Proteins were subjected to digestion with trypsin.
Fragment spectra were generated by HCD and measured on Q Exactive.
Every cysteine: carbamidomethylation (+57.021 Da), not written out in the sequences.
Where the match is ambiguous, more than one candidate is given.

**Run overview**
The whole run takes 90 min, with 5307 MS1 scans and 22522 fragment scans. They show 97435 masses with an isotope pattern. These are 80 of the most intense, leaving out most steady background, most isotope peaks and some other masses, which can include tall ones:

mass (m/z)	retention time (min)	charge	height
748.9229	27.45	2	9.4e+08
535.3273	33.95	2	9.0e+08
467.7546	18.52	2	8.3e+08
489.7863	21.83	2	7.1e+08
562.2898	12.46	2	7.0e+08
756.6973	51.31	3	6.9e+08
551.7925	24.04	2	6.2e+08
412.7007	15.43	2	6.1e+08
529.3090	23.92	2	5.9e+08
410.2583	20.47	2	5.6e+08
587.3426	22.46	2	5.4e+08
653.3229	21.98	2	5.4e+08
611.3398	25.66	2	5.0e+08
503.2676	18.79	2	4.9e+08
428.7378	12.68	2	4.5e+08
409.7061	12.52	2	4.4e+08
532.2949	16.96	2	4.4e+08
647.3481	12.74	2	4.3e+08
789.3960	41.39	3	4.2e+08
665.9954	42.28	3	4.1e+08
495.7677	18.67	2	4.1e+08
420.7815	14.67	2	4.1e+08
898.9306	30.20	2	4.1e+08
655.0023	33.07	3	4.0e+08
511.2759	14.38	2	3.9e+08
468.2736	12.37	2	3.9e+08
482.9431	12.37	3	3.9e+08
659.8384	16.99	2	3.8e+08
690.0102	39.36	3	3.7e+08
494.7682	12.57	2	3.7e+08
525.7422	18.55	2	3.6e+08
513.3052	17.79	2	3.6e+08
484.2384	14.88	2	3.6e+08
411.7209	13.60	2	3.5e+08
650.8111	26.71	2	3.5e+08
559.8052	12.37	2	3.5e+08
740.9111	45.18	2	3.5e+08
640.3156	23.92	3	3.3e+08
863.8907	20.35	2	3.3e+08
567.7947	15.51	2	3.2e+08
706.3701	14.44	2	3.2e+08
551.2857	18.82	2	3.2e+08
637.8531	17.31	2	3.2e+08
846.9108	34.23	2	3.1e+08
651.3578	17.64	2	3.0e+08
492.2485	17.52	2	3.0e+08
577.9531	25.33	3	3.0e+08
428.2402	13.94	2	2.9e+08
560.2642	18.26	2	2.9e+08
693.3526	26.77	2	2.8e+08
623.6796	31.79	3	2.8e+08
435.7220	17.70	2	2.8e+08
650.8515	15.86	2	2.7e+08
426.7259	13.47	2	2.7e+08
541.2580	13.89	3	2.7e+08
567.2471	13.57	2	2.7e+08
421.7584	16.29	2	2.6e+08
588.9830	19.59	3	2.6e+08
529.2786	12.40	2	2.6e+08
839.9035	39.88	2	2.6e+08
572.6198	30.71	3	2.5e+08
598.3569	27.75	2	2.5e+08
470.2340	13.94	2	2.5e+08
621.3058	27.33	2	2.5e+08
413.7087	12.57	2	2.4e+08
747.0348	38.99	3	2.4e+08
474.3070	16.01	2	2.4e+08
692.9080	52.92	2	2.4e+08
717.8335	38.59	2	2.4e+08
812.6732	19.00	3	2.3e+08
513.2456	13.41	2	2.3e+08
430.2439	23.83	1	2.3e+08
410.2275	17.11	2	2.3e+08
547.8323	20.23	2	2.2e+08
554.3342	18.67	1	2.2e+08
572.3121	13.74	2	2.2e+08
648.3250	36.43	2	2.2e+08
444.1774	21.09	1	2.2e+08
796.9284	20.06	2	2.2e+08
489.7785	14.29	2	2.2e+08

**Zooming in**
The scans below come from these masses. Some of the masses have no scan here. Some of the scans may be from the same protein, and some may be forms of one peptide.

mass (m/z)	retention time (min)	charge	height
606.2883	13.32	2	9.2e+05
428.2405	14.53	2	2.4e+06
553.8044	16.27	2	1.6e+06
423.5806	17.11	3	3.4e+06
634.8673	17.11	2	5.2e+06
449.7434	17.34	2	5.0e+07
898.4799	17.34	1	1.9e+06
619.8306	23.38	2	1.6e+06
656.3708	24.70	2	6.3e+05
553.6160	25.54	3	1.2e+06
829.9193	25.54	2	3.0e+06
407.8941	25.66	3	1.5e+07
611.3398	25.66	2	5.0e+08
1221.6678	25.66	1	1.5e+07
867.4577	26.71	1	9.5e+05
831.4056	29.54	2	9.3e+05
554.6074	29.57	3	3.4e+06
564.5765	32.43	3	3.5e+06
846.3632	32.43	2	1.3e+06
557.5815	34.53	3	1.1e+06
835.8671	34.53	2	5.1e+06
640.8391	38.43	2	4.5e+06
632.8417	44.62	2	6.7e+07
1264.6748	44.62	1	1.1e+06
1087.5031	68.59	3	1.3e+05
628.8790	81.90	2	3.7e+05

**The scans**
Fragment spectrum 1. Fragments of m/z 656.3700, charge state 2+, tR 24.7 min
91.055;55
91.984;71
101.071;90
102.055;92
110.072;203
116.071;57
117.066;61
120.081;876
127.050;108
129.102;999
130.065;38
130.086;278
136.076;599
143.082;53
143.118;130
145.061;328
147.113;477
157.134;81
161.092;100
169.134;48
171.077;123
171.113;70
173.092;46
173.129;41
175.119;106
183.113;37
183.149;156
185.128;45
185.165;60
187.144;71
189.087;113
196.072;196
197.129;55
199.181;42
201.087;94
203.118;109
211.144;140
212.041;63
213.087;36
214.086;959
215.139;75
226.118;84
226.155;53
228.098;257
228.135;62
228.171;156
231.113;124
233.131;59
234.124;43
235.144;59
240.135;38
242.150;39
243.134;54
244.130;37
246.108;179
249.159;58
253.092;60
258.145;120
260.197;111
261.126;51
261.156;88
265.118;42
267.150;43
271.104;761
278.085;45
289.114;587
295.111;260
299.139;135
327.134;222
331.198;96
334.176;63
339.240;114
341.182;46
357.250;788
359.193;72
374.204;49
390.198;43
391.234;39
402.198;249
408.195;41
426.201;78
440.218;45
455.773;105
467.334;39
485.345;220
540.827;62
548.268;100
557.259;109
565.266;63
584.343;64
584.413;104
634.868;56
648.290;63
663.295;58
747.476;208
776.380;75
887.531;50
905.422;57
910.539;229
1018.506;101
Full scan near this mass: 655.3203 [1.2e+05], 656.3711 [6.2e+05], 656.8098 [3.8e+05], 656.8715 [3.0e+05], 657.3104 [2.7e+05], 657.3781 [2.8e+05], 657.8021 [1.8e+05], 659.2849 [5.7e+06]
Assignments:
147.113: y1 +K
260.197: y2 +L
357.250: y3 +P
485.345: y4 +K
584.413: y5 +V
747.476: y6 +Y
910.539: y7 +Y
455.773: y7++
540.827: y9++ +GL
584.343: y10++ +S
145.061: b1 +[+43.0058]-T
289.114: b3 +SG
402.198: b4 +L
565.266: b5 +Y
129.102: y1-H2O
130.086: y1-NH3
339.240: y3-H2O
467.334: y4-H2O
271.104: b3-H2O
117.066: a1
374.204: a4
143.118: GL-CO internal
171.113: GL internal
183.149: PL-CO internal
211.144: PL internal
226.155: KP internal
228.171: VK internal
240.135: SGL-H2O internal
258.145: SGL internal
299.139: YY-CO internal
327.134: YY internal
334.176: GLY internal
391.234: YVK internal
426.201: YYV internal
440.218: LYY internal
136.076: immonium Y
Best candidate: [+43.0058]-TSGLYYVKPLK
Estimated confidence: probable

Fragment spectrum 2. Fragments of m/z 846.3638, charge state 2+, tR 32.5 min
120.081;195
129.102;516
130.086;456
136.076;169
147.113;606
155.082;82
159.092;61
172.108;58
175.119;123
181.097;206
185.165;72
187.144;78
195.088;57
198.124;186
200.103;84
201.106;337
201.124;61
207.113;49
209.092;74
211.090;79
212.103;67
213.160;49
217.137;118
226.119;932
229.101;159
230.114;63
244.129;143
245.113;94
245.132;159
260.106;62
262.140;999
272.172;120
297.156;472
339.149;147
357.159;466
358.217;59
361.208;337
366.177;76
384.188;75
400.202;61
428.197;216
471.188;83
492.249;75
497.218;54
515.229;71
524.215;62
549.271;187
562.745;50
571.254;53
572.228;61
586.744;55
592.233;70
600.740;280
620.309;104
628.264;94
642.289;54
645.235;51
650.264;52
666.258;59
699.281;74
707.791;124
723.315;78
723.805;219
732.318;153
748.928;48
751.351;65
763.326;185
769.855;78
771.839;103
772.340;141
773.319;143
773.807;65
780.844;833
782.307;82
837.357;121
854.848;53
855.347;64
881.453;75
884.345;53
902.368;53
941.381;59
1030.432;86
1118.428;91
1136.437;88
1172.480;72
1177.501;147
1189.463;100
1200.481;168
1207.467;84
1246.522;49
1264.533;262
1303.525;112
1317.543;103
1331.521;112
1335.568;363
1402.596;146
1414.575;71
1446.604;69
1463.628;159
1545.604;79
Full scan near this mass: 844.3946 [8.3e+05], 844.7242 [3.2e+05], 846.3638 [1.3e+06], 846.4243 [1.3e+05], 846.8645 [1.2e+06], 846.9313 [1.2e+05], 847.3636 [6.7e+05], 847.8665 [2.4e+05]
Assignments:
147.113: y1 +K
262.140: y2 +D
361.208: y3 +V
492.249: y4 +M
549.271: y5 +G
620.309: y6 +A
751.351: y7 +M
902.368: y8 +E[+21.9819]
1030.432: y9 +Q
1177.501: y10 +F
1264.533: y11 +S
1335.568: y12 +A
1463.628: y13 +Q
732.318: y13++
780.844: y14++ +P
229.101: b2 +MP
357.159: b3 +Q
428.197: b4 +A
515.229: b5 +S
941.381: b8 +FQE[+21.9819]
1200.481: b11 +MAG
1331.521: b12 +M
1545.604: b14 +VD
129.102: y1-H2O
130.086: y1-NH3
244.129: y2-H2O
245.113: y2-NH3
1246.522: y11-H2O
1446.604: y13-NH3
723.315: y13-H2O++
723.805: y13-NH3++
771.839: y14-H2O++
211.090: b2-H2O
339.149: b3-H2O
497.218: b5-H2O
772.340: b7-H2O
201.106: a2
400.202: a4
1172.480: a11
1303.525: a12
837.357: precursor-H2O++
172.108: QA-CO internal
198.124: PQ-CO internal
200.103: QA internal
226.119: PQ internal
260.106: MAG internal
297.156: PQA internal
384.188: PQAS internal
120.081: immonium F
Best candidate: MPQASFQEMAGMVDK with a sodium ion in place of a proton (+21.982 Da); the site is not settled
Estimated confidence: probable

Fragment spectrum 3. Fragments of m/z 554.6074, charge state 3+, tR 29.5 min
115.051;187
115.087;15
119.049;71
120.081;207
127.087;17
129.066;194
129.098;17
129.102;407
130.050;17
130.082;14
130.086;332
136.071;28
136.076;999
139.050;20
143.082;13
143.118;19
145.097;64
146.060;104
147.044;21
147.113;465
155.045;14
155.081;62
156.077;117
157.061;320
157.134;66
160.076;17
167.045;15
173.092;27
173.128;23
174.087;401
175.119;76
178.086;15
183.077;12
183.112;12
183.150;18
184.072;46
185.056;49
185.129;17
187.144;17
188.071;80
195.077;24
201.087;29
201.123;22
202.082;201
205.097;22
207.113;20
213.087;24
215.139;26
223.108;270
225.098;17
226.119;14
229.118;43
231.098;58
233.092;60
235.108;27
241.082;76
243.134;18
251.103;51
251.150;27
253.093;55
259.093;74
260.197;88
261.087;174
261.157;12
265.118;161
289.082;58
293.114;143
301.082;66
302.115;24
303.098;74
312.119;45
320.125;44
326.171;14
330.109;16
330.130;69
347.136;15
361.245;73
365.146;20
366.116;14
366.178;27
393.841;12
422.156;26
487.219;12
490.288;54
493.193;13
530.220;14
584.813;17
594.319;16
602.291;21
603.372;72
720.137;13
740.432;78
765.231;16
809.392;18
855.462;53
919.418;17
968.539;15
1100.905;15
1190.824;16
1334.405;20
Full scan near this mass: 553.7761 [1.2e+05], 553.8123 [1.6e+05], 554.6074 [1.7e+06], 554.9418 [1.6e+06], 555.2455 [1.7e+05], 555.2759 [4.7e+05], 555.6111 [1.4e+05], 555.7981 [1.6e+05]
Assignments:
147.113: y1 +K
260.197: y2 +L
361.245: y3 +T
490.288: y4 +E
603.372: y5 +L
740.432: y6 +H
855.462: y7 +D
968.539: y8 +L
584.813: y10++ +EA
202.082: b2 +NS
365.146: b3 +Y
530.220: b9++
129.102: y1-H2O
130.086: y1-NH3
184.072: b2-H2O
185.056: b2-NH3
347.136: b3-H2O
174.087: a2
157.134: AL-CO internal
173.092: EA-CO internal
183.077: EA-H2O internal
185.129: AL internal
187.144: TL-CO internal
201.087: EA internal
201.123: LD-CO internal
213.087: ET-H2O internal
215.139: TL internal
223.108: SY-CO internal
225.098: DH-CO internal
229.118: LD internal
231.098: ET internal
233.092: SY-H2O internal
241.082: EE-H2O internal
243.134: LE internal
251.103: SY internal
251.150: HL internal
253.093: DH internal
259.093: EE internal
265.118: YE-CO internal
293.114: YE internal
312.119: EEA-H2O internal
330.130: EEA internal
366.178: LDH internal
422.156: YEE internal
493.193: YEEA internal
136.076: immonium Y
Best candidate: NSYEEALDHLETLK
Estimated confidence: likely
Lower-ranked matches: NSYEEAIDHLETLK (unlikely)

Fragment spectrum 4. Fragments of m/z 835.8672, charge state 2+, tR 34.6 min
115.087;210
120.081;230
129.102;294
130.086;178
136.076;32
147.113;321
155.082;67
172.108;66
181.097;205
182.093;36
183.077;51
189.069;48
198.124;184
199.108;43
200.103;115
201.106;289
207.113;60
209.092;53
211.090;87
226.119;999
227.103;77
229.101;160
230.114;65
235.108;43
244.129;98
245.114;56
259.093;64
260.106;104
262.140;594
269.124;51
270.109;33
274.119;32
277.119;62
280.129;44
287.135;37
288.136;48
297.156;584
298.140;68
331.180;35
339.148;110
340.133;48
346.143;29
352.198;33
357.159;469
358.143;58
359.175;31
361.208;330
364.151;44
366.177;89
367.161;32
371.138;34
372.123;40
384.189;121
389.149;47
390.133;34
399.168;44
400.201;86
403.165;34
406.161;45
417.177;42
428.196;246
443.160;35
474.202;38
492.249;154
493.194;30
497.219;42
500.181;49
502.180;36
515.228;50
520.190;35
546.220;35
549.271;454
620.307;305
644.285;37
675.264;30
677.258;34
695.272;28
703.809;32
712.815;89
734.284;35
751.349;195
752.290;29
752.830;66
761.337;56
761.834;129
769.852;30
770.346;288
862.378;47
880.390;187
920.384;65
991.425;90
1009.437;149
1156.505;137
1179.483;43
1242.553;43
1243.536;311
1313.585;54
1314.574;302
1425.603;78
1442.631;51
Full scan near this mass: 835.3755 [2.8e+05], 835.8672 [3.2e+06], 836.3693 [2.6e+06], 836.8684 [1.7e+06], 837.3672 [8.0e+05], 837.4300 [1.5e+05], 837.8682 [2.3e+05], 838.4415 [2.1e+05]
Against scan 2, the neutral mass is about 20.99 Da lighter. The peaks in common include that scan's b5, y1, y2, y3, y4, y5, y6 and y7. Shifted by that mass: scan 2's b8 to 920.384, b11 to 1179.483, y9 to 1009.437, y10 to 1156.505, y11 to 1243.536.
Assignments:
147.113: y1 +K
262.140: y2 +D
361.208: y3 +V
492.249: y4 +M
549.271: y5 +G
620.307: y6 +A
751.349: y7 +M
880.390: y8 +E
1009.437: y9 +Q[+0.9840]
1156.505: y10 +F
1243.536: y11 +S
1314.574: y12 +A
1442.631: y13 +Q
770.346: y14++ +P
229.101: b2 +MP
357.159: b3 +Q
428.196: b4 +A
515.228: b5 +S
920.384: b8 +FQ[+0.9840]E
1179.483: b11 +MAG
129.102: y1-H2O
130.086: y1-NH3
244.129: y2-H2O
245.114: y2-NH3
862.378: y8-H2O
991.425: y9-H2O
1425.603: y13-NH3
712.815: y13-H2O++
761.337: y14-H2O++
761.834: y14-NH3++
211.090: b2-H2O
339.148: b3-H2O
340.133: b3-NH3
497.219: b5-H2O
644.285: b6-H2O
201.106: a2
400.201: a4
172.108: QA-CO internal
189.069: GM internal
198.124: PQ-CO internal
200.103: QA internal
207.113: SF-CO internal
226.119: PQ internal
235.108: SF internal
259.093: Q[+0.9840]E internal
260.106: MAG internal
269.124: QAS-H2O internal
277.119: FQ[+0.9840] internal
287.135: QAS internal
288.136: GMV internal
297.156: PQA internal
346.143: MVD internal
359.175: AGMV internal
364.151: SFQ[+0.9840] internal
372.123: Q[+0.9840]EM-H2O internal
384.189: PQAS internal
389.149: EMAG internal
390.133: Q[+0.9840]EM internal
403.165: GMVD internal
406.161: FQ[+0.9840]E internal
493.194: SFQ[+0.9840]E internal
120.081: immonium F
Best candidate: MPQASFQ[+0.9840]EMAGMVDK
Estimated confidence: confident

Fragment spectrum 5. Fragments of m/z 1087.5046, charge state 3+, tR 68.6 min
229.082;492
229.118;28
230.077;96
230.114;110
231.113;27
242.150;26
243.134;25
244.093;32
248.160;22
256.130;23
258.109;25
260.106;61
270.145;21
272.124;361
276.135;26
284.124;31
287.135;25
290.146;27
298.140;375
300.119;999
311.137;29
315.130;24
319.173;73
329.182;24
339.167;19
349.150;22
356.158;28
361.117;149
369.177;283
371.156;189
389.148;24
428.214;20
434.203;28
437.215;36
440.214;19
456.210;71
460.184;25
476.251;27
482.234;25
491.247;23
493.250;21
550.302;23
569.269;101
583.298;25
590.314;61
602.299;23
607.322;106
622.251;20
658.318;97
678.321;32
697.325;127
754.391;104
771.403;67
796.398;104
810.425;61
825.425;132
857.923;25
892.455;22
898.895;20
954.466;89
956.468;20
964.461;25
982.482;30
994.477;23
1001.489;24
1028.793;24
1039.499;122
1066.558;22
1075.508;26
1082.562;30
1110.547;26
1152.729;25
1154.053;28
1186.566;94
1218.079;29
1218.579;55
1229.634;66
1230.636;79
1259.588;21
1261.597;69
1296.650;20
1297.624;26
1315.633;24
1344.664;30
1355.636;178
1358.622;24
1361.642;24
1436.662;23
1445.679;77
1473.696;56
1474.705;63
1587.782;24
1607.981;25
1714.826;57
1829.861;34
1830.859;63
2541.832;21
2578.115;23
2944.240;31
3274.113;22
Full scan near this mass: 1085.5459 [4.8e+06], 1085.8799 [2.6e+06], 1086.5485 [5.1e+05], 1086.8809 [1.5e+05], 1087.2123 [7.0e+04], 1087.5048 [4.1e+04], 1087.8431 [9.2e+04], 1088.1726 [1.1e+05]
Assignments:
290.146: y2 +DR
437.215: y3 +F
550.302: y4 +L
607.322: y5 +G
754.391: y6 +F
825.425: y7 +A
954.466: y8 +E
1082.562: y9 +K
1229.634: y10 +F
1344.664: y11 +D
1473.696: y12 +E
1714.826: y14 +QI
857.923: y14++
1829.861: y15 +D
1001.489: y17++ +TA
1110.547: y19++ +AF
1154.053: y20++ +S
1218.079: y22++ +GA
1261.597: y23++ +S
1361.642: y25++ +EA
1445.679: y27++ +PA
229.082: b2 +[+42.0106]-AD
300.119: b3 +A
371.156: b4 +A
1436.662: y27-H2O++
272.124: a3
230.114: ASA internal
242.150: QI internal
243.134: IE internal
244.093: DQ internal
258.109: DAA internal
276.135: AFG internal
287.135: ASGA internal
298.140: PAE internal
315.130: ADQ internal
329.182: KEA internal
369.177: APAE internal
428.214: ADQI internal
456.210: PAEAS internal
476.251: FKEA internal
1218.579: y22++ M+1
1230.636: y10 M+1
1474.705: y12 M+1
1830.859: y15 M+1
Best candidate: [+42.0106]-ADAAPAEASGASAFTADQIEDFKEAFGLFDR
Estimated confidence: confident

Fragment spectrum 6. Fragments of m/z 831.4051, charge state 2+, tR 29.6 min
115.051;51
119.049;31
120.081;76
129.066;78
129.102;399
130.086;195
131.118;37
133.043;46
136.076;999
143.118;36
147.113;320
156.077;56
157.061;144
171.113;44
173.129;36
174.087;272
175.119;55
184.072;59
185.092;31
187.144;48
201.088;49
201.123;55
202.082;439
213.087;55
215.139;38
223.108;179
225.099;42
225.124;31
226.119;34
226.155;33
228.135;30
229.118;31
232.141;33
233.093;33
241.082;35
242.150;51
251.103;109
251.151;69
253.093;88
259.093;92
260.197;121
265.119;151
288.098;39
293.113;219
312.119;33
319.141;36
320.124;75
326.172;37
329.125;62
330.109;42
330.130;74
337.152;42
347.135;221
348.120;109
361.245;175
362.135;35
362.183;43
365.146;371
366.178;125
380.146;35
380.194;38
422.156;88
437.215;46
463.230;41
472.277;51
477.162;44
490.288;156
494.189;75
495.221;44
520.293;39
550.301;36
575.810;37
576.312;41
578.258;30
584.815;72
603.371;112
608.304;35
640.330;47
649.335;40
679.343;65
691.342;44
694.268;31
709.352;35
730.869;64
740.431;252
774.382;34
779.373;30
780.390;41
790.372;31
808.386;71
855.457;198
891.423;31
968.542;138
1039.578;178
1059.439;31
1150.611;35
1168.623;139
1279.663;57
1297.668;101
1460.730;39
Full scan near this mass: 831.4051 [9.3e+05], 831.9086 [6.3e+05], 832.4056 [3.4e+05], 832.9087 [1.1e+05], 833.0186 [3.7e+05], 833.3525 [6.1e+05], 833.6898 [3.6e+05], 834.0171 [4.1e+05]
Assignments:
147.113: y1 +K
260.197: y2 +L
361.245: y3 +T
490.288: y4 +E
603.371: y5 +L
740.431: y6 +H
855.457: y7 +D
968.542: y8 +L
1039.578: y9 +A
520.293: y9++
1168.623: y10 +E
584.815: y10++
1297.668: y11 +E
649.335: y11++
1460.730: y12 +Y
730.869: y12++
774.382: y13++ +S
202.082: b2 +NS
365.146: b3 +Y
494.189: b4 +E
694.268: b6 +EA
1059.439: b9 +LDH
129.102: y1-H2O
130.086: y1-NH3
472.277: y4-H2O
1150.611: y10-H2O
575.810: y10-H2O++
1279.663: y11-H2O
640.330: y11-H2O++
184.072: b2-H2O
347.135: b3-H2O
348.120: b3-NH3
477.162: b4-NH3
174.087: a2
337.152: a3
187.144: TL-CO internal
201.088: EA internal
201.123: LD-CO internal
215.139: TL internal
223.108: SY-CO internal
225.099: DH-CO internal
229.118: LD internal
233.093: SY-H2O internal
241.082: EE-H2O internal
251.103: SY internal
251.151: HL internal
253.093: DH internal
259.093: EE internal
265.119: YE-CO internal
293.113: YE internal
312.119: EEA-H2O internal
330.130: EEA internal
362.135: SYE-H2O internal
362.183: HLE-H2O internal
366.178: LDH internal
380.146: SYE internal
380.194: HLE internal
422.156: YEE internal
437.215: ALDH internal
495.221: DHLE internal
136.076: immonium Y
576.312: y10-H2O++ M+1
Best candidate: NSYEEALDHLETLK
Estimated confidence: likely
Lower-ranked matches: NSYEEAIDHLETLK (unlikely)

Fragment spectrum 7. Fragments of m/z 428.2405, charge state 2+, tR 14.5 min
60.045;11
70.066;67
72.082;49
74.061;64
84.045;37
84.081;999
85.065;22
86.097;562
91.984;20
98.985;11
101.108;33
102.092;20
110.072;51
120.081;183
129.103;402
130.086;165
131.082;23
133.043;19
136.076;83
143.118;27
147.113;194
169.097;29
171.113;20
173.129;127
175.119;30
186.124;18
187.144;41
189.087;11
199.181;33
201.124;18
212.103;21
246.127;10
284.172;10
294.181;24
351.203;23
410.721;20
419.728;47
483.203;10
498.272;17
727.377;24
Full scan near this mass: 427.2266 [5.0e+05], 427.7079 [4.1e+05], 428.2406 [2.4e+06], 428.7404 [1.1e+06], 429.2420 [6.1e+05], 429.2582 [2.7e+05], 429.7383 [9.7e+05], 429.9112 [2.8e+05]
Assignments:
147.113: y1 +K
294.181: y2 +F
351.203: y3 +G
498.272: y4 +F
727.377: y7 +GTA
186.124: b2 +KG
129.103: y1-H2O
130.086: y1-NH3
169.097: b2-NH3
101.108: a1
419.728: precursor-NH3++
74.061: immonium T
84.081: immonium K-NH3
120.081: immonium F
Best candidate: KGTAFGFK
Estimated confidence: confident

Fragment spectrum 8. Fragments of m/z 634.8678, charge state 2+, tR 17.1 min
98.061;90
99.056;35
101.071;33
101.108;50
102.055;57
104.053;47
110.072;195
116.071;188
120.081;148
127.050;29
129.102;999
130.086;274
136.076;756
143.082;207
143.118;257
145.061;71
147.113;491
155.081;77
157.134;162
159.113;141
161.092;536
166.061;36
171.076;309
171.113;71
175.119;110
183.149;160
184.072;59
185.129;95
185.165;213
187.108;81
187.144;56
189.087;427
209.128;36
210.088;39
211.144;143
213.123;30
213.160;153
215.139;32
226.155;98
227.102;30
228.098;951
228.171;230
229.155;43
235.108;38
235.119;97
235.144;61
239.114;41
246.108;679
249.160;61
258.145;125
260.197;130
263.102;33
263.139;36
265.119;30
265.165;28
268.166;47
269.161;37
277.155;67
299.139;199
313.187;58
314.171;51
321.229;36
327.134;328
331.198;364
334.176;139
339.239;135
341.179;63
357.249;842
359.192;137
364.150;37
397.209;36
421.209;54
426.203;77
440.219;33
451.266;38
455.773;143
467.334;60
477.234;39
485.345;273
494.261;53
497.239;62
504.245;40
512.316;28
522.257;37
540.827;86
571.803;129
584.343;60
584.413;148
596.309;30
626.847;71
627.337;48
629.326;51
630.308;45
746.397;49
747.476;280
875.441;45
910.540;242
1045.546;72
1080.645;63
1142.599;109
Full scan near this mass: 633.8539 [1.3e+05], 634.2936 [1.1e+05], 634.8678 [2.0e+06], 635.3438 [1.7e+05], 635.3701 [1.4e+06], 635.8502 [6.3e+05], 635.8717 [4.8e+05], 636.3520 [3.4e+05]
Compared with scan 1, this peptide measures about 43.00 Da lighter. The peaks in common include that scan's y3, y4, y5, y6, y7, y7++, y9++ and y10++. Shifted by that mass: scan 1's b3 to 246.108, b4 to 359.192, b5 to 522.257.
Assignments:
147.113: y1 +K
260.197: y2 +L
357.249: y3 +P
485.345: y4 +K
584.413: y5 +V
747.476: y6 +Y
910.540: y7 +Y
455.773: y7++
512.316: y8++ +L
1080.645: y9 +G
540.827: y9++
584.343: y10++ +S
189.087: b2 +TS
246.108: b3 +G
359.192: b4 +L
522.257: b5 +Y
129.102: y1-H2O
130.086: y1-NH3
339.239: y3-H2O
467.334: y4-H2O
171.076: b2-H2O
228.098: b3-H2O
341.179: b4-H2O
504.245: b5-H2O
161.092: a2
331.198: a4
494.261: a5
127.050: SG-H2O internal
143.118: GL-CO internal
145.061: SG internal
171.113: GL internal
183.149: PL-CO internal
211.144: PL internal
226.155: KP internal
228.171: VK internal
235.144: YV-CO internal
249.160: LY-CO internal
258.145: SGL internal
263.139: YV internal
277.155: LY internal
299.139: YY-CO internal
327.134: YY internal
334.176: GLY internal
421.209: SGLY internal
426.203: YYV internal
440.219: LYY internal
497.239: GLYY internal
101.108: immonium K
136.076: immonium Y
Best candidate: TSGLYYVKPLK
Estimated confidence: confident

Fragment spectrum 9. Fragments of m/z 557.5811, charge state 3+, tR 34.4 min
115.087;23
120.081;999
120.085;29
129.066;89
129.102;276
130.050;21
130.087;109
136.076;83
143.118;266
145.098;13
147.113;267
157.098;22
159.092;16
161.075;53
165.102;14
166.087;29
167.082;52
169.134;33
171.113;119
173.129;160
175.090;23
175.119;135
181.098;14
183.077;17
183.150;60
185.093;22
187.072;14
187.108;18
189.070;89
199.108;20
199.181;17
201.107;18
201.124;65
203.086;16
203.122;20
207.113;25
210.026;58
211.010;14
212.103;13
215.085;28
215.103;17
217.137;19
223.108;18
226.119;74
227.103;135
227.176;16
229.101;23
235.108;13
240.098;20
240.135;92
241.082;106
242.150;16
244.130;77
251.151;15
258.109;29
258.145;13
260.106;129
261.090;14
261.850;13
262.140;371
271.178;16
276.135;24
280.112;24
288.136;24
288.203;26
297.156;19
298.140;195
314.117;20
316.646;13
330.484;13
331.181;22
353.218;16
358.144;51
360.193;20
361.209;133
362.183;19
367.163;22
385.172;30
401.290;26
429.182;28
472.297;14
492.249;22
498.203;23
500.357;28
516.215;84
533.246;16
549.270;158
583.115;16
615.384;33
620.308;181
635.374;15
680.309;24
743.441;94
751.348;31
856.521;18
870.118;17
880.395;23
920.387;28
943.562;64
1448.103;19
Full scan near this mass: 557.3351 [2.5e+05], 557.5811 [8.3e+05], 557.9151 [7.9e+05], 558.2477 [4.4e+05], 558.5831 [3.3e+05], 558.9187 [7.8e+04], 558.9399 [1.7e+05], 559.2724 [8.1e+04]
The same neutral mass as scan 4, in a different charge state and at about the same time. A modification may sit on another residue here, which would move the fragments between the two sites. The peaks in common include scan 4's y1, y2, y3, y4, y5, y6, y7 and y8.
Assignments:
147.113: y1 +K
262.140: y2 +D
361.209: y3 +V
492.249: y4 +M
549.270: y5 +G
620.308: y6 +A
751.348: y7 +M
880.395: y8 +E
229.101: b2 +MP
358.144: b3 +Q[+0.9840]
429.182: b4 +A
516.215: b5 +S
920.387: b8 +FQE
129.102: y1-H2O
130.087: y1-NH3
244.130: y2-H2O
498.203: b5-H2O
201.107: a2
129.066: AG internal
161.075: GM-CO internal
175.090: MA-CO internal
187.108: VD-CO internal
189.070: GM internal
199.108: PQ[+0.9840]-CO internal
203.086: MA internal
207.113: SF-CO internal
215.103: VD internal
227.103: PQ[+0.9840] internal
235.108: SF internal
240.098: QE-H2O internal
258.109: QE internal
260.106: MAG internal
261.090: EM internal
276.135: FQ internal
288.136: GMV internal
298.140: PQ[+0.9840]A internal
385.172: PQ[+0.9840]AS internal
120.081: immonium F
Best candidate: MPQ[+0.9840]ASFQEMAGMVDK
Estimated confidence: confident

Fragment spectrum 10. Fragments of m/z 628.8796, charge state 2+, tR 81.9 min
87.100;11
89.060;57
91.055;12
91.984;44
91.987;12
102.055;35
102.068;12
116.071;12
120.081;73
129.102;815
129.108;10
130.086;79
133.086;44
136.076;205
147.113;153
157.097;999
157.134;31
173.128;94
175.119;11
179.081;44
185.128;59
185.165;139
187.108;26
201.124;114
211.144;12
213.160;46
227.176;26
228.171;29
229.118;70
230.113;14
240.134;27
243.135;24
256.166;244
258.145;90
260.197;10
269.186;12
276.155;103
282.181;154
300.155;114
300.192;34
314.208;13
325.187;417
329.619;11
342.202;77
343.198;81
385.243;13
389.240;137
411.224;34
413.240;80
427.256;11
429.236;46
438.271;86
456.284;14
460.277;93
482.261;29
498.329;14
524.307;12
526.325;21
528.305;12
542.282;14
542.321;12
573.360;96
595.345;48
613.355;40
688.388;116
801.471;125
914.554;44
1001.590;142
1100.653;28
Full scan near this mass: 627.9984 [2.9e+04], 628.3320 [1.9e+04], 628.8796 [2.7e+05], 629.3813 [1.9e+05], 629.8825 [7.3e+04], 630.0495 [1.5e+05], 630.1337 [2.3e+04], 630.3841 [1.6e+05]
Assignments:
147.113: y1 +K
276.155: y2 +E
389.240: y3 +L
460.277: y4 +A
573.360: y5 +L
688.388: y6 +D
801.471: y7 +L
914.554: y8 +L
1001.590: y9 +S
1100.653: y10 +V
157.097: b1 +[+43.0058]-L
256.166: b2 +V
343.198: b3 +S
456.284: b4 +L
130.086: y1-NH3
258.145: y2-H2O
542.321: y10-NH3++
325.187: b3-H2O
438.271: b4-H2O
129.102: a1
228.171: a2
157.134: LA-CO internal
173.128: SL-CO internal
185.128: LA internal
187.108: VS internal
201.124: SL internal
227.176: LL internal
229.118: LD internal
243.135: LE internal
282.181: VSL-H2O internal
300.155: DLA internal
300.192: VSL internal
314.208: SLL internal
342.202: LLD internal
413.240: LDLA internal
427.256: LALE internal
429.236: SLLD internal
102.055: immonium E
Best candidate: [+43.0058]-LVSLLDLALEK
Estimated confidence: probable

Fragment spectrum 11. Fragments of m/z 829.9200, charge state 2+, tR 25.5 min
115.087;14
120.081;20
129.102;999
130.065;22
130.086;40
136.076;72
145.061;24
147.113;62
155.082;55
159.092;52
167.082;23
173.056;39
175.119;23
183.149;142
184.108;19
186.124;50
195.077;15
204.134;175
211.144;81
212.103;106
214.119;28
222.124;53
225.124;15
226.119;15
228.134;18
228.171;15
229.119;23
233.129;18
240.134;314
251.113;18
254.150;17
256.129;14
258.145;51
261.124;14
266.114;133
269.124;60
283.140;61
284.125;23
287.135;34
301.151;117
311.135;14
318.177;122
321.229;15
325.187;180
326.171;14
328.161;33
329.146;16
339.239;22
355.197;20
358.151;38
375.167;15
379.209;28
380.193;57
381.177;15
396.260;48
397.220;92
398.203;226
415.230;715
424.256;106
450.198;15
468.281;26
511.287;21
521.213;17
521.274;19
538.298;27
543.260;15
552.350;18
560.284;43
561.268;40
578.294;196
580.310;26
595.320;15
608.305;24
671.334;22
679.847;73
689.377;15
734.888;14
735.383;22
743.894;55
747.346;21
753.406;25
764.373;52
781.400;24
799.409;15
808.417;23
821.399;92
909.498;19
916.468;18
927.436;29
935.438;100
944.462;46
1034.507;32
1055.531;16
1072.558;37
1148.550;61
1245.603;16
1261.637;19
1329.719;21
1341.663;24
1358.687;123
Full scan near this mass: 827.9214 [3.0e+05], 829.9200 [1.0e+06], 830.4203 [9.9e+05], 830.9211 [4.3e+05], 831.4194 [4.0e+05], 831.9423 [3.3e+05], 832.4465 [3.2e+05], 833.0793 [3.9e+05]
Assignments:
147.113: y1 +K
204.134: y2 +G
318.177: y3 +N
415.230: y4 +P
578.294: y5 +Y
764.373: y6 +W
821.399: y7 +G
935.438: y8 +N
1034.507: y9 +V
1148.550: y10 +N
1261.637: y11 +L
1358.687: y12 +P
679.847: y12++
743.894: y13++ +K
173.056: b1 +[+43.0058]-E
301.151: b2 +K
398.203: b3 +P
511.287: b4 +L
1341.663: b11
671.334: b11++
129.102: y1-H2O
130.086: y1-NH3
186.124: y2-H2O
397.220: y4-H2O
561.268: y5-NH3
747.346: y6-NH3
735.383: y13-NH3++
283.140: b2-H2O
284.125: b2-NH3
380.193: b3-H2O
381.177: b3-NH3
608.305: b5-NH3
145.061: a1
183.149: PL-CO internal
184.108: PN-CO internal
211.144: PL internal
212.103: PN internal
214.119: NV internal
228.134: LN internal
233.129: YP-CO internal
261.124: YP internal
269.124: PNG internal
325.187: PLN internal
328.161: NVN internal
339.239: KPL internal
358.151: NGW internal
375.167: YPN internal
424.256: PLNV internal
521.213: NGWY internal
538.298: PLNVN internal
595.320: PLNVNG internal
136.076: immonium Y
159.092: immonium W
Best candidate: [+43.0058]-EKPLNVNGWYPNGK
Estimated confidence: probable

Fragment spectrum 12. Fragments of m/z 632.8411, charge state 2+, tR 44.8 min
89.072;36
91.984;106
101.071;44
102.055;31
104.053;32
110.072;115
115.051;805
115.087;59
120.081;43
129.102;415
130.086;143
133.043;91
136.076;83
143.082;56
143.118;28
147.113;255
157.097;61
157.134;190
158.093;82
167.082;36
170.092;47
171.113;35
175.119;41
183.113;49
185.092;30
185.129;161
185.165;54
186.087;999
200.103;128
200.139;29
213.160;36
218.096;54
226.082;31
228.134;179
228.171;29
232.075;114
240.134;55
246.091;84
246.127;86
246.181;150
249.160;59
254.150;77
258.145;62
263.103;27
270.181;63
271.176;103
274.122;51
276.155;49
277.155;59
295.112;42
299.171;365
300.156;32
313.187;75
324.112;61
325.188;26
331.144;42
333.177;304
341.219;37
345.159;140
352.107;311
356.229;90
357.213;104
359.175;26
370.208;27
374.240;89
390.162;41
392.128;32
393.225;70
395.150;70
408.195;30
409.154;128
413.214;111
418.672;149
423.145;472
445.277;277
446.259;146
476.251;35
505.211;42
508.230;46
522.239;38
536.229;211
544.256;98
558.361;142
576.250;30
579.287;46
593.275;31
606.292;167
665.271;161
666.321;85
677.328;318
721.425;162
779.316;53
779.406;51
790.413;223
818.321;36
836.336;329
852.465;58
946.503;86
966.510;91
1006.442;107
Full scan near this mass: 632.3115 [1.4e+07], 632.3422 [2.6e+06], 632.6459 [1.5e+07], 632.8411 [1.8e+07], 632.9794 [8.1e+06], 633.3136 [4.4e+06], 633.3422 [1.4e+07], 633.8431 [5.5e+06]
Assignments:
147.113: y1 +K
246.181: y2 +V
374.240: y3 +Q
445.277: y4 +A
558.361: y5 +I
721.425: y6 +Y
852.465: y7 +M
966.510: y8 +N
115.051: b1 +[+43.0058]-A
186.087: b2 +A
299.171: b3 +L
413.214: b4 +N
544.256: b5 +M
129.102: y1-H2O
130.086: y1-NH3
228.171: y2-H2O
356.229: y3-H2O
357.213: y3-NH3
158.093: a2
271.176: a3
313.187: IAQ internal
359.175: LNM internal
408.195: MYI internal
409.154: NMY internal
476.251: YIAQ internal
522.239: LNMY internal
101.071: immonium Q
104.053: immonium M
136.076: immonium Y
Best candidate: [+43.0058]-AALNMYIAQVK
Estimated confidence: probable

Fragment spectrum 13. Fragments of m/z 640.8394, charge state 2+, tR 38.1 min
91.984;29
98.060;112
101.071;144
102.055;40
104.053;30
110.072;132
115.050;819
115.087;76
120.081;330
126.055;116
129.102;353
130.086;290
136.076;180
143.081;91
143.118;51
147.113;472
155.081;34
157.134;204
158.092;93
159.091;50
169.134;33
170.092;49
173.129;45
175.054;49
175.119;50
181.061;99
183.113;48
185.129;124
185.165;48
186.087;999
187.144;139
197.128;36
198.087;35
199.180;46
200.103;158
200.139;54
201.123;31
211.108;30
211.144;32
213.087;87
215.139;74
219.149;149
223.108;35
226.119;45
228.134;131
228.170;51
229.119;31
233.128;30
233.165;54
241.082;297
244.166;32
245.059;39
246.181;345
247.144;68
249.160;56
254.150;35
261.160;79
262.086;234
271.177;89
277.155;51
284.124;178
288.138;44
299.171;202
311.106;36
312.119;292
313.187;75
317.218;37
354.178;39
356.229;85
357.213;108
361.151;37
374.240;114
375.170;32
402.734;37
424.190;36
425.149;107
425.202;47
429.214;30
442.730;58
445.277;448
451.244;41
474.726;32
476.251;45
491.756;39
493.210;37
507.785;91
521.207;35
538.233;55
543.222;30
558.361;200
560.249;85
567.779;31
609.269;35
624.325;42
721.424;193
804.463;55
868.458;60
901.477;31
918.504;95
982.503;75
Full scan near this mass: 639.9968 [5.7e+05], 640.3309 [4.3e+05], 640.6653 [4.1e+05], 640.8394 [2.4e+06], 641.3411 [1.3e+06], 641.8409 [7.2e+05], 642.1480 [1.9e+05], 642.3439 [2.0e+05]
Compared with scan 12, the neutral mass is about 16.00 Da heavier. Recurring here: that scan's b2, b3, y1, y2, y3, y4, y5 and y6. Shifted by that mass: scan 12's b5 to 560.249, y7 to 868.458, y8 to 982.503.
Assignments:
147.113: y1 +K
246.181: y2 +V
374.240: y3 +Q
445.277: y4 +A
558.361: y5 +I
721.424: y6 +Y
868.458: y7 +M[+15.9949]
982.503: y8 +N
491.756: y8++
115.050: b1 +[+43.0058]-A
186.087: b2 +A
299.171: b3 +L
560.249: b5 +NM[+15.9949]
129.102: y1-H2O
130.086: y1-NH3
228.170: y2-H2O
356.229: y3-H2O
357.213: y3-NH3
804.463: y7-CH4SO
918.504: y8-CH4SO
543.222: b5-NH3
158.092: a2
271.177: a3
157.134: AL-CO internal
185.129: AL internal
200.103: AQ internal
200.139: LN-CO internal
228.134: LN internal
249.160: YI-CO internal
262.086: NM[+15.9949] internal
277.155: YI internal
311.106: M[+15.9949]Y internal
313.187: IAQ internal
375.170: LNM[+15.9949] internal
424.190: M[+15.9949]YI internal
425.149: NM[+15.9949]Y internal
476.251: YIAQ internal
538.233: LNM[+15.9949]Y internal
101.071: immonium Q
104.053: immonium M
136.076: immonium Y
Best candidate: [+43.0058]-AALNM[+15.9949]YIAQVK
Estimated confidence: probable

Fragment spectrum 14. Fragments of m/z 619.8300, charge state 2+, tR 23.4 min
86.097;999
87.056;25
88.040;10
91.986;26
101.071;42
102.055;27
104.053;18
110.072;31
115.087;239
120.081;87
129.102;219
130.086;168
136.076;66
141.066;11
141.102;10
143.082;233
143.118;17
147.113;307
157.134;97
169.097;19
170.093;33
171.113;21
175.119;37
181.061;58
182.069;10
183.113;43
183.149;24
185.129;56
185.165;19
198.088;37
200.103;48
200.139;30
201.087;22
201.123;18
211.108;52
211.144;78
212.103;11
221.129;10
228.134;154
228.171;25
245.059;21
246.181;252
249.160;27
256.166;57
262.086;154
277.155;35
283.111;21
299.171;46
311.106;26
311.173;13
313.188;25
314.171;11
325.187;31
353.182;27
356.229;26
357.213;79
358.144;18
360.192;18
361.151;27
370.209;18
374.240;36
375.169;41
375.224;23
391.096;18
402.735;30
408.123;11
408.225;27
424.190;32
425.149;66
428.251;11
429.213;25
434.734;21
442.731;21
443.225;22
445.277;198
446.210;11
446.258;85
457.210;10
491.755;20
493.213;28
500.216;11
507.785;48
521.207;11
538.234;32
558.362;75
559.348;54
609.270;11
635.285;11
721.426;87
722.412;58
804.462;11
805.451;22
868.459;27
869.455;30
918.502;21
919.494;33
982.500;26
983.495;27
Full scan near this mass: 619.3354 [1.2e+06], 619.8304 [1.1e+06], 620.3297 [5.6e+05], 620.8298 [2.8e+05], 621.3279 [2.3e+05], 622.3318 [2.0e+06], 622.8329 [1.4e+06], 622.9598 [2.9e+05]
Assignments:
147.113: y1 +K
246.181: y2 +V
374.240: y3 +Q
445.277: y4 +A
558.362: y5 +I
721.426: y6 +Y
868.459: y7 +M[+15.9949]
434.734: y7++
982.500: y8 +N
491.755: y8++
143.082: b2 +AA
256.166: b3 +L
370.209: b4 +N
129.102: y1-H2O
130.086: y1-NH3
356.229: y3-H2O
357.213: y3-NH3
428.251: y4-NH3
804.462: y7-CH4SO
402.735: y7-CH4SO++
918.502: y8-CH4SO
353.182: b4-NH3
500.216: b5-NH3
115.087: a2
228.171: a3
157.134: AL-CO internal
185.129: AL internal
200.103: AQ internal
200.139: LN-CO internal
228.134: LN internal
249.160: YI-CO internal
262.086: NM[+15.9949] internal
277.155: YI internal
283.111: M[+15.9949]Y-CO internal
299.171: ALN internal
311.106: M[+15.9949]Y internal
313.188: IAQ internal
375.169: LNM[+15.9949] internal
424.190: M[+15.9949]YI internal
425.149: NM[+15.9949]Y internal
446.210: ALNM[+15.9949] internal
538.234: LNM[+15.9949]Y internal
86.097: immonium L/I
87.056: immonium N
101.071: immonium Q
104.053: immonium M
136.076: immonium Y
869.455: y7 M+1
983.495: y8 M+1
Best candidate: AALNM[+15.9949]YIAQVK isolated at M+1
Estimated confidence: probable

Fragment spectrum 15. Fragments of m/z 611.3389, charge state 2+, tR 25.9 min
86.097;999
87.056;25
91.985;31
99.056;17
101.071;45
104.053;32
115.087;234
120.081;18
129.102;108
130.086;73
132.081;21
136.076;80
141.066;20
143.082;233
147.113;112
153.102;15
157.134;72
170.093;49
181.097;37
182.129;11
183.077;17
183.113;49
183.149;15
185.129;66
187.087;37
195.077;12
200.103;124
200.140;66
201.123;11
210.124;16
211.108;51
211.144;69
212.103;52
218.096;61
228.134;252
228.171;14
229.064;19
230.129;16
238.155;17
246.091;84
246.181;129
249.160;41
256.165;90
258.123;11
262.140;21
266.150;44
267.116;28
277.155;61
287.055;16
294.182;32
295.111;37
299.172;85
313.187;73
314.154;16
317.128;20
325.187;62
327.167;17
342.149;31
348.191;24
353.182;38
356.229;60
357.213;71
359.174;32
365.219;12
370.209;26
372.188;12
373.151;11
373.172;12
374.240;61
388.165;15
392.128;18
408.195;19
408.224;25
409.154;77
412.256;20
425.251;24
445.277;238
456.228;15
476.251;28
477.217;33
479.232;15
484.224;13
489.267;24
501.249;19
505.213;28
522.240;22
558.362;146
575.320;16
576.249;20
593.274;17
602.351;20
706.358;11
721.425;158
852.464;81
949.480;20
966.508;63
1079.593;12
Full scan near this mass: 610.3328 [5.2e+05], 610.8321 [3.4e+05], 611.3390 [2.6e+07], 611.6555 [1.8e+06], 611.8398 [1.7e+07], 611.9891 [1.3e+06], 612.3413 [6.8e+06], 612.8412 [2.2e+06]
Against scan 12, this peptide measures about 43.00 Da lighter. Recurring here: that scan's y1, y2, y3, y4, y5, y6, y7 and y8. Shifted by that mass: that scan's b2 to 143.082, b3 to 256.165, b4 to 370.209, b5 to 501.249.
Assignments:
147.113: y1 +K
246.181: y2 +V
374.240: y3 +Q
445.277: y4 +A
558.362: y5 +I
721.425: y6 +Y
852.464: y7 +M
966.508: y8 +N
1079.593: y9 +L
143.082: b2 +AA
256.165: b3 +L
370.209: b4 +N
501.249: b5 +M
129.102: y1-H2O
130.086: y1-NH3
356.229: y3-H2O
357.213: y3-NH3
949.480: y8-NH3
238.155: b3-H2O
353.182: b4-NH3
484.224: b5-NH3
115.087: a2
228.171: a3
157.134: AL-CO internal
185.129: AL internal
200.103: AQ internal
200.140: LN-CO internal
218.096: NM-CO internal
228.134: LN internal
246.091: NM internal
249.160: YI-CO internal
267.116: MY-CO internal
277.155: YI internal
295.111: MY internal
299.172: ALN internal
313.187: IAQ internal
348.191: YIA internal
359.174: LNM internal
408.195: MYI internal
409.154: NMY internal
412.256: IAQV internal
476.251: YIAQ internal
479.232: MYIA internal
522.240: LNMY internal
86.097: immonium L/I
87.056: immonium N
101.071: immonium Q
104.053: immonium M
136.076: immonium Y
Best candidate: AALNMYIAQVK
Estimated confidence: confident

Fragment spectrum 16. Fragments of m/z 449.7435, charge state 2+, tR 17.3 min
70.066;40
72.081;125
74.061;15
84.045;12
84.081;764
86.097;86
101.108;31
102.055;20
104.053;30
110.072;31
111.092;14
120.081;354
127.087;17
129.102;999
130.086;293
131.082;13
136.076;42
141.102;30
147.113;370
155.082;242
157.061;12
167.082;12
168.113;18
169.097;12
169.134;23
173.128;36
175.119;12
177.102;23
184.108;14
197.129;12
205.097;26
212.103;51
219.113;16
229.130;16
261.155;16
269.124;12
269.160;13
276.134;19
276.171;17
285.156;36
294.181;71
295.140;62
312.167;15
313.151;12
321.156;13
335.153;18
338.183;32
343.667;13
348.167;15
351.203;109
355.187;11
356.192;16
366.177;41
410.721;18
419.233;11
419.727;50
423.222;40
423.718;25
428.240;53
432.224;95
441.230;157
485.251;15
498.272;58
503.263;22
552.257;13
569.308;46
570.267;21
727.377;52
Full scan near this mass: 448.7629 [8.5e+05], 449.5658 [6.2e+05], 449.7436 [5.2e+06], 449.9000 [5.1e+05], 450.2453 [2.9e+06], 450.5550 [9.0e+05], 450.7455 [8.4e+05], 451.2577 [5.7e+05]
Relative to scan 7, the neutral mass is about 43.01 Da heavier. The peaks in common include scan 7's y1, y2, y3, y4 and y7. Shifted by that mass: scan 7's b2 to 229.130.
Assignments:
147.113: y1 +K
294.181: y2 +F
351.203: y3 +G
498.272: y4 +F
569.308: y5 +A
285.156: y5++
727.377: y7 +GT
229.130: b2 +[+43.0058]-KG
129.102: y1-H2O
130.086: y1-NH3
276.171: y2-H2O
355.187: y7-H2O++
212.103: b2-NH3
312.167: b3-H2O
313.151: b3-NH3
441.230: precursor-NH3++
276.134: AFG internal
74.061: immonium T
84.081: immonium K-NH3
101.108: immonium K
120.081: immonium F
Best candidate: [+43.0058]-KGTAFGFK
Estimated confidence: probable

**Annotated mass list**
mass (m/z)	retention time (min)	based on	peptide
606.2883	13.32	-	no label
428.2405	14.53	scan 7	KGTAFGFK
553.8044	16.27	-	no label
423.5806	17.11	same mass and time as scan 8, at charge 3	TSGLYYVKPLK
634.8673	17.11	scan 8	TSGLYYVKPLK
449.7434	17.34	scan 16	[+43.0058]-KGTAFGFK
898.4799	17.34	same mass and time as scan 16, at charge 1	[+43.0058]-KGTAFGFK
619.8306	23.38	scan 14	AALNM[+15.9949]YIAQVK isolated at M+1
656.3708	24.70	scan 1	[+43.0058]-TSGLYYVKPLK
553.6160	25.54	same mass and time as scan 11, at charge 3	[+43.0058]-EKPLNVNGWYPNGK
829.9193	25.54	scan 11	[+43.0058]-EKPLNVNGWYPNGK
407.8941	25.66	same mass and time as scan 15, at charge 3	AALNMYIAQVK
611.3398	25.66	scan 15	AALNMYIAQVK
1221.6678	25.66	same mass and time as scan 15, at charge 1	AALNMYIAQVK
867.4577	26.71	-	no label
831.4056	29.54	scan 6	NSYEEALDHLETLK (I or L uncertain)
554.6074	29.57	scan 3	NSYEEALDHLETLK (I or L uncertain)
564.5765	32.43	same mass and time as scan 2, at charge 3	MPQASFQEMAGMVDK + a sodium ion in place of a proton (+21.982 Da) (site open)
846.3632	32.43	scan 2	MPQASFQEMAGMVDK, carrying a sodium ion in place of a proton (+21.982 Da) at an undetermined site
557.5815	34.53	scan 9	MPQ[+0.9840]ASFQEMAGMVDK
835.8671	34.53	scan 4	MPQASFQ[+0.9840]EMAGMVDK
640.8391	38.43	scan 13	[+43.0058]-AALNM[+15.9949]YIAQVK
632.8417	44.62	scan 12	[+43.0058]-AALNMYIAQVK
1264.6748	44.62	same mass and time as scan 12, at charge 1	[+43.0058]-AALNMYIAQVK
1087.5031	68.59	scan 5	[+42.0106]-ADAAPAEASGASAFTADQIEDFKEAFGLFDR
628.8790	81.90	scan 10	[+43.0058]-LVSLLDLALEK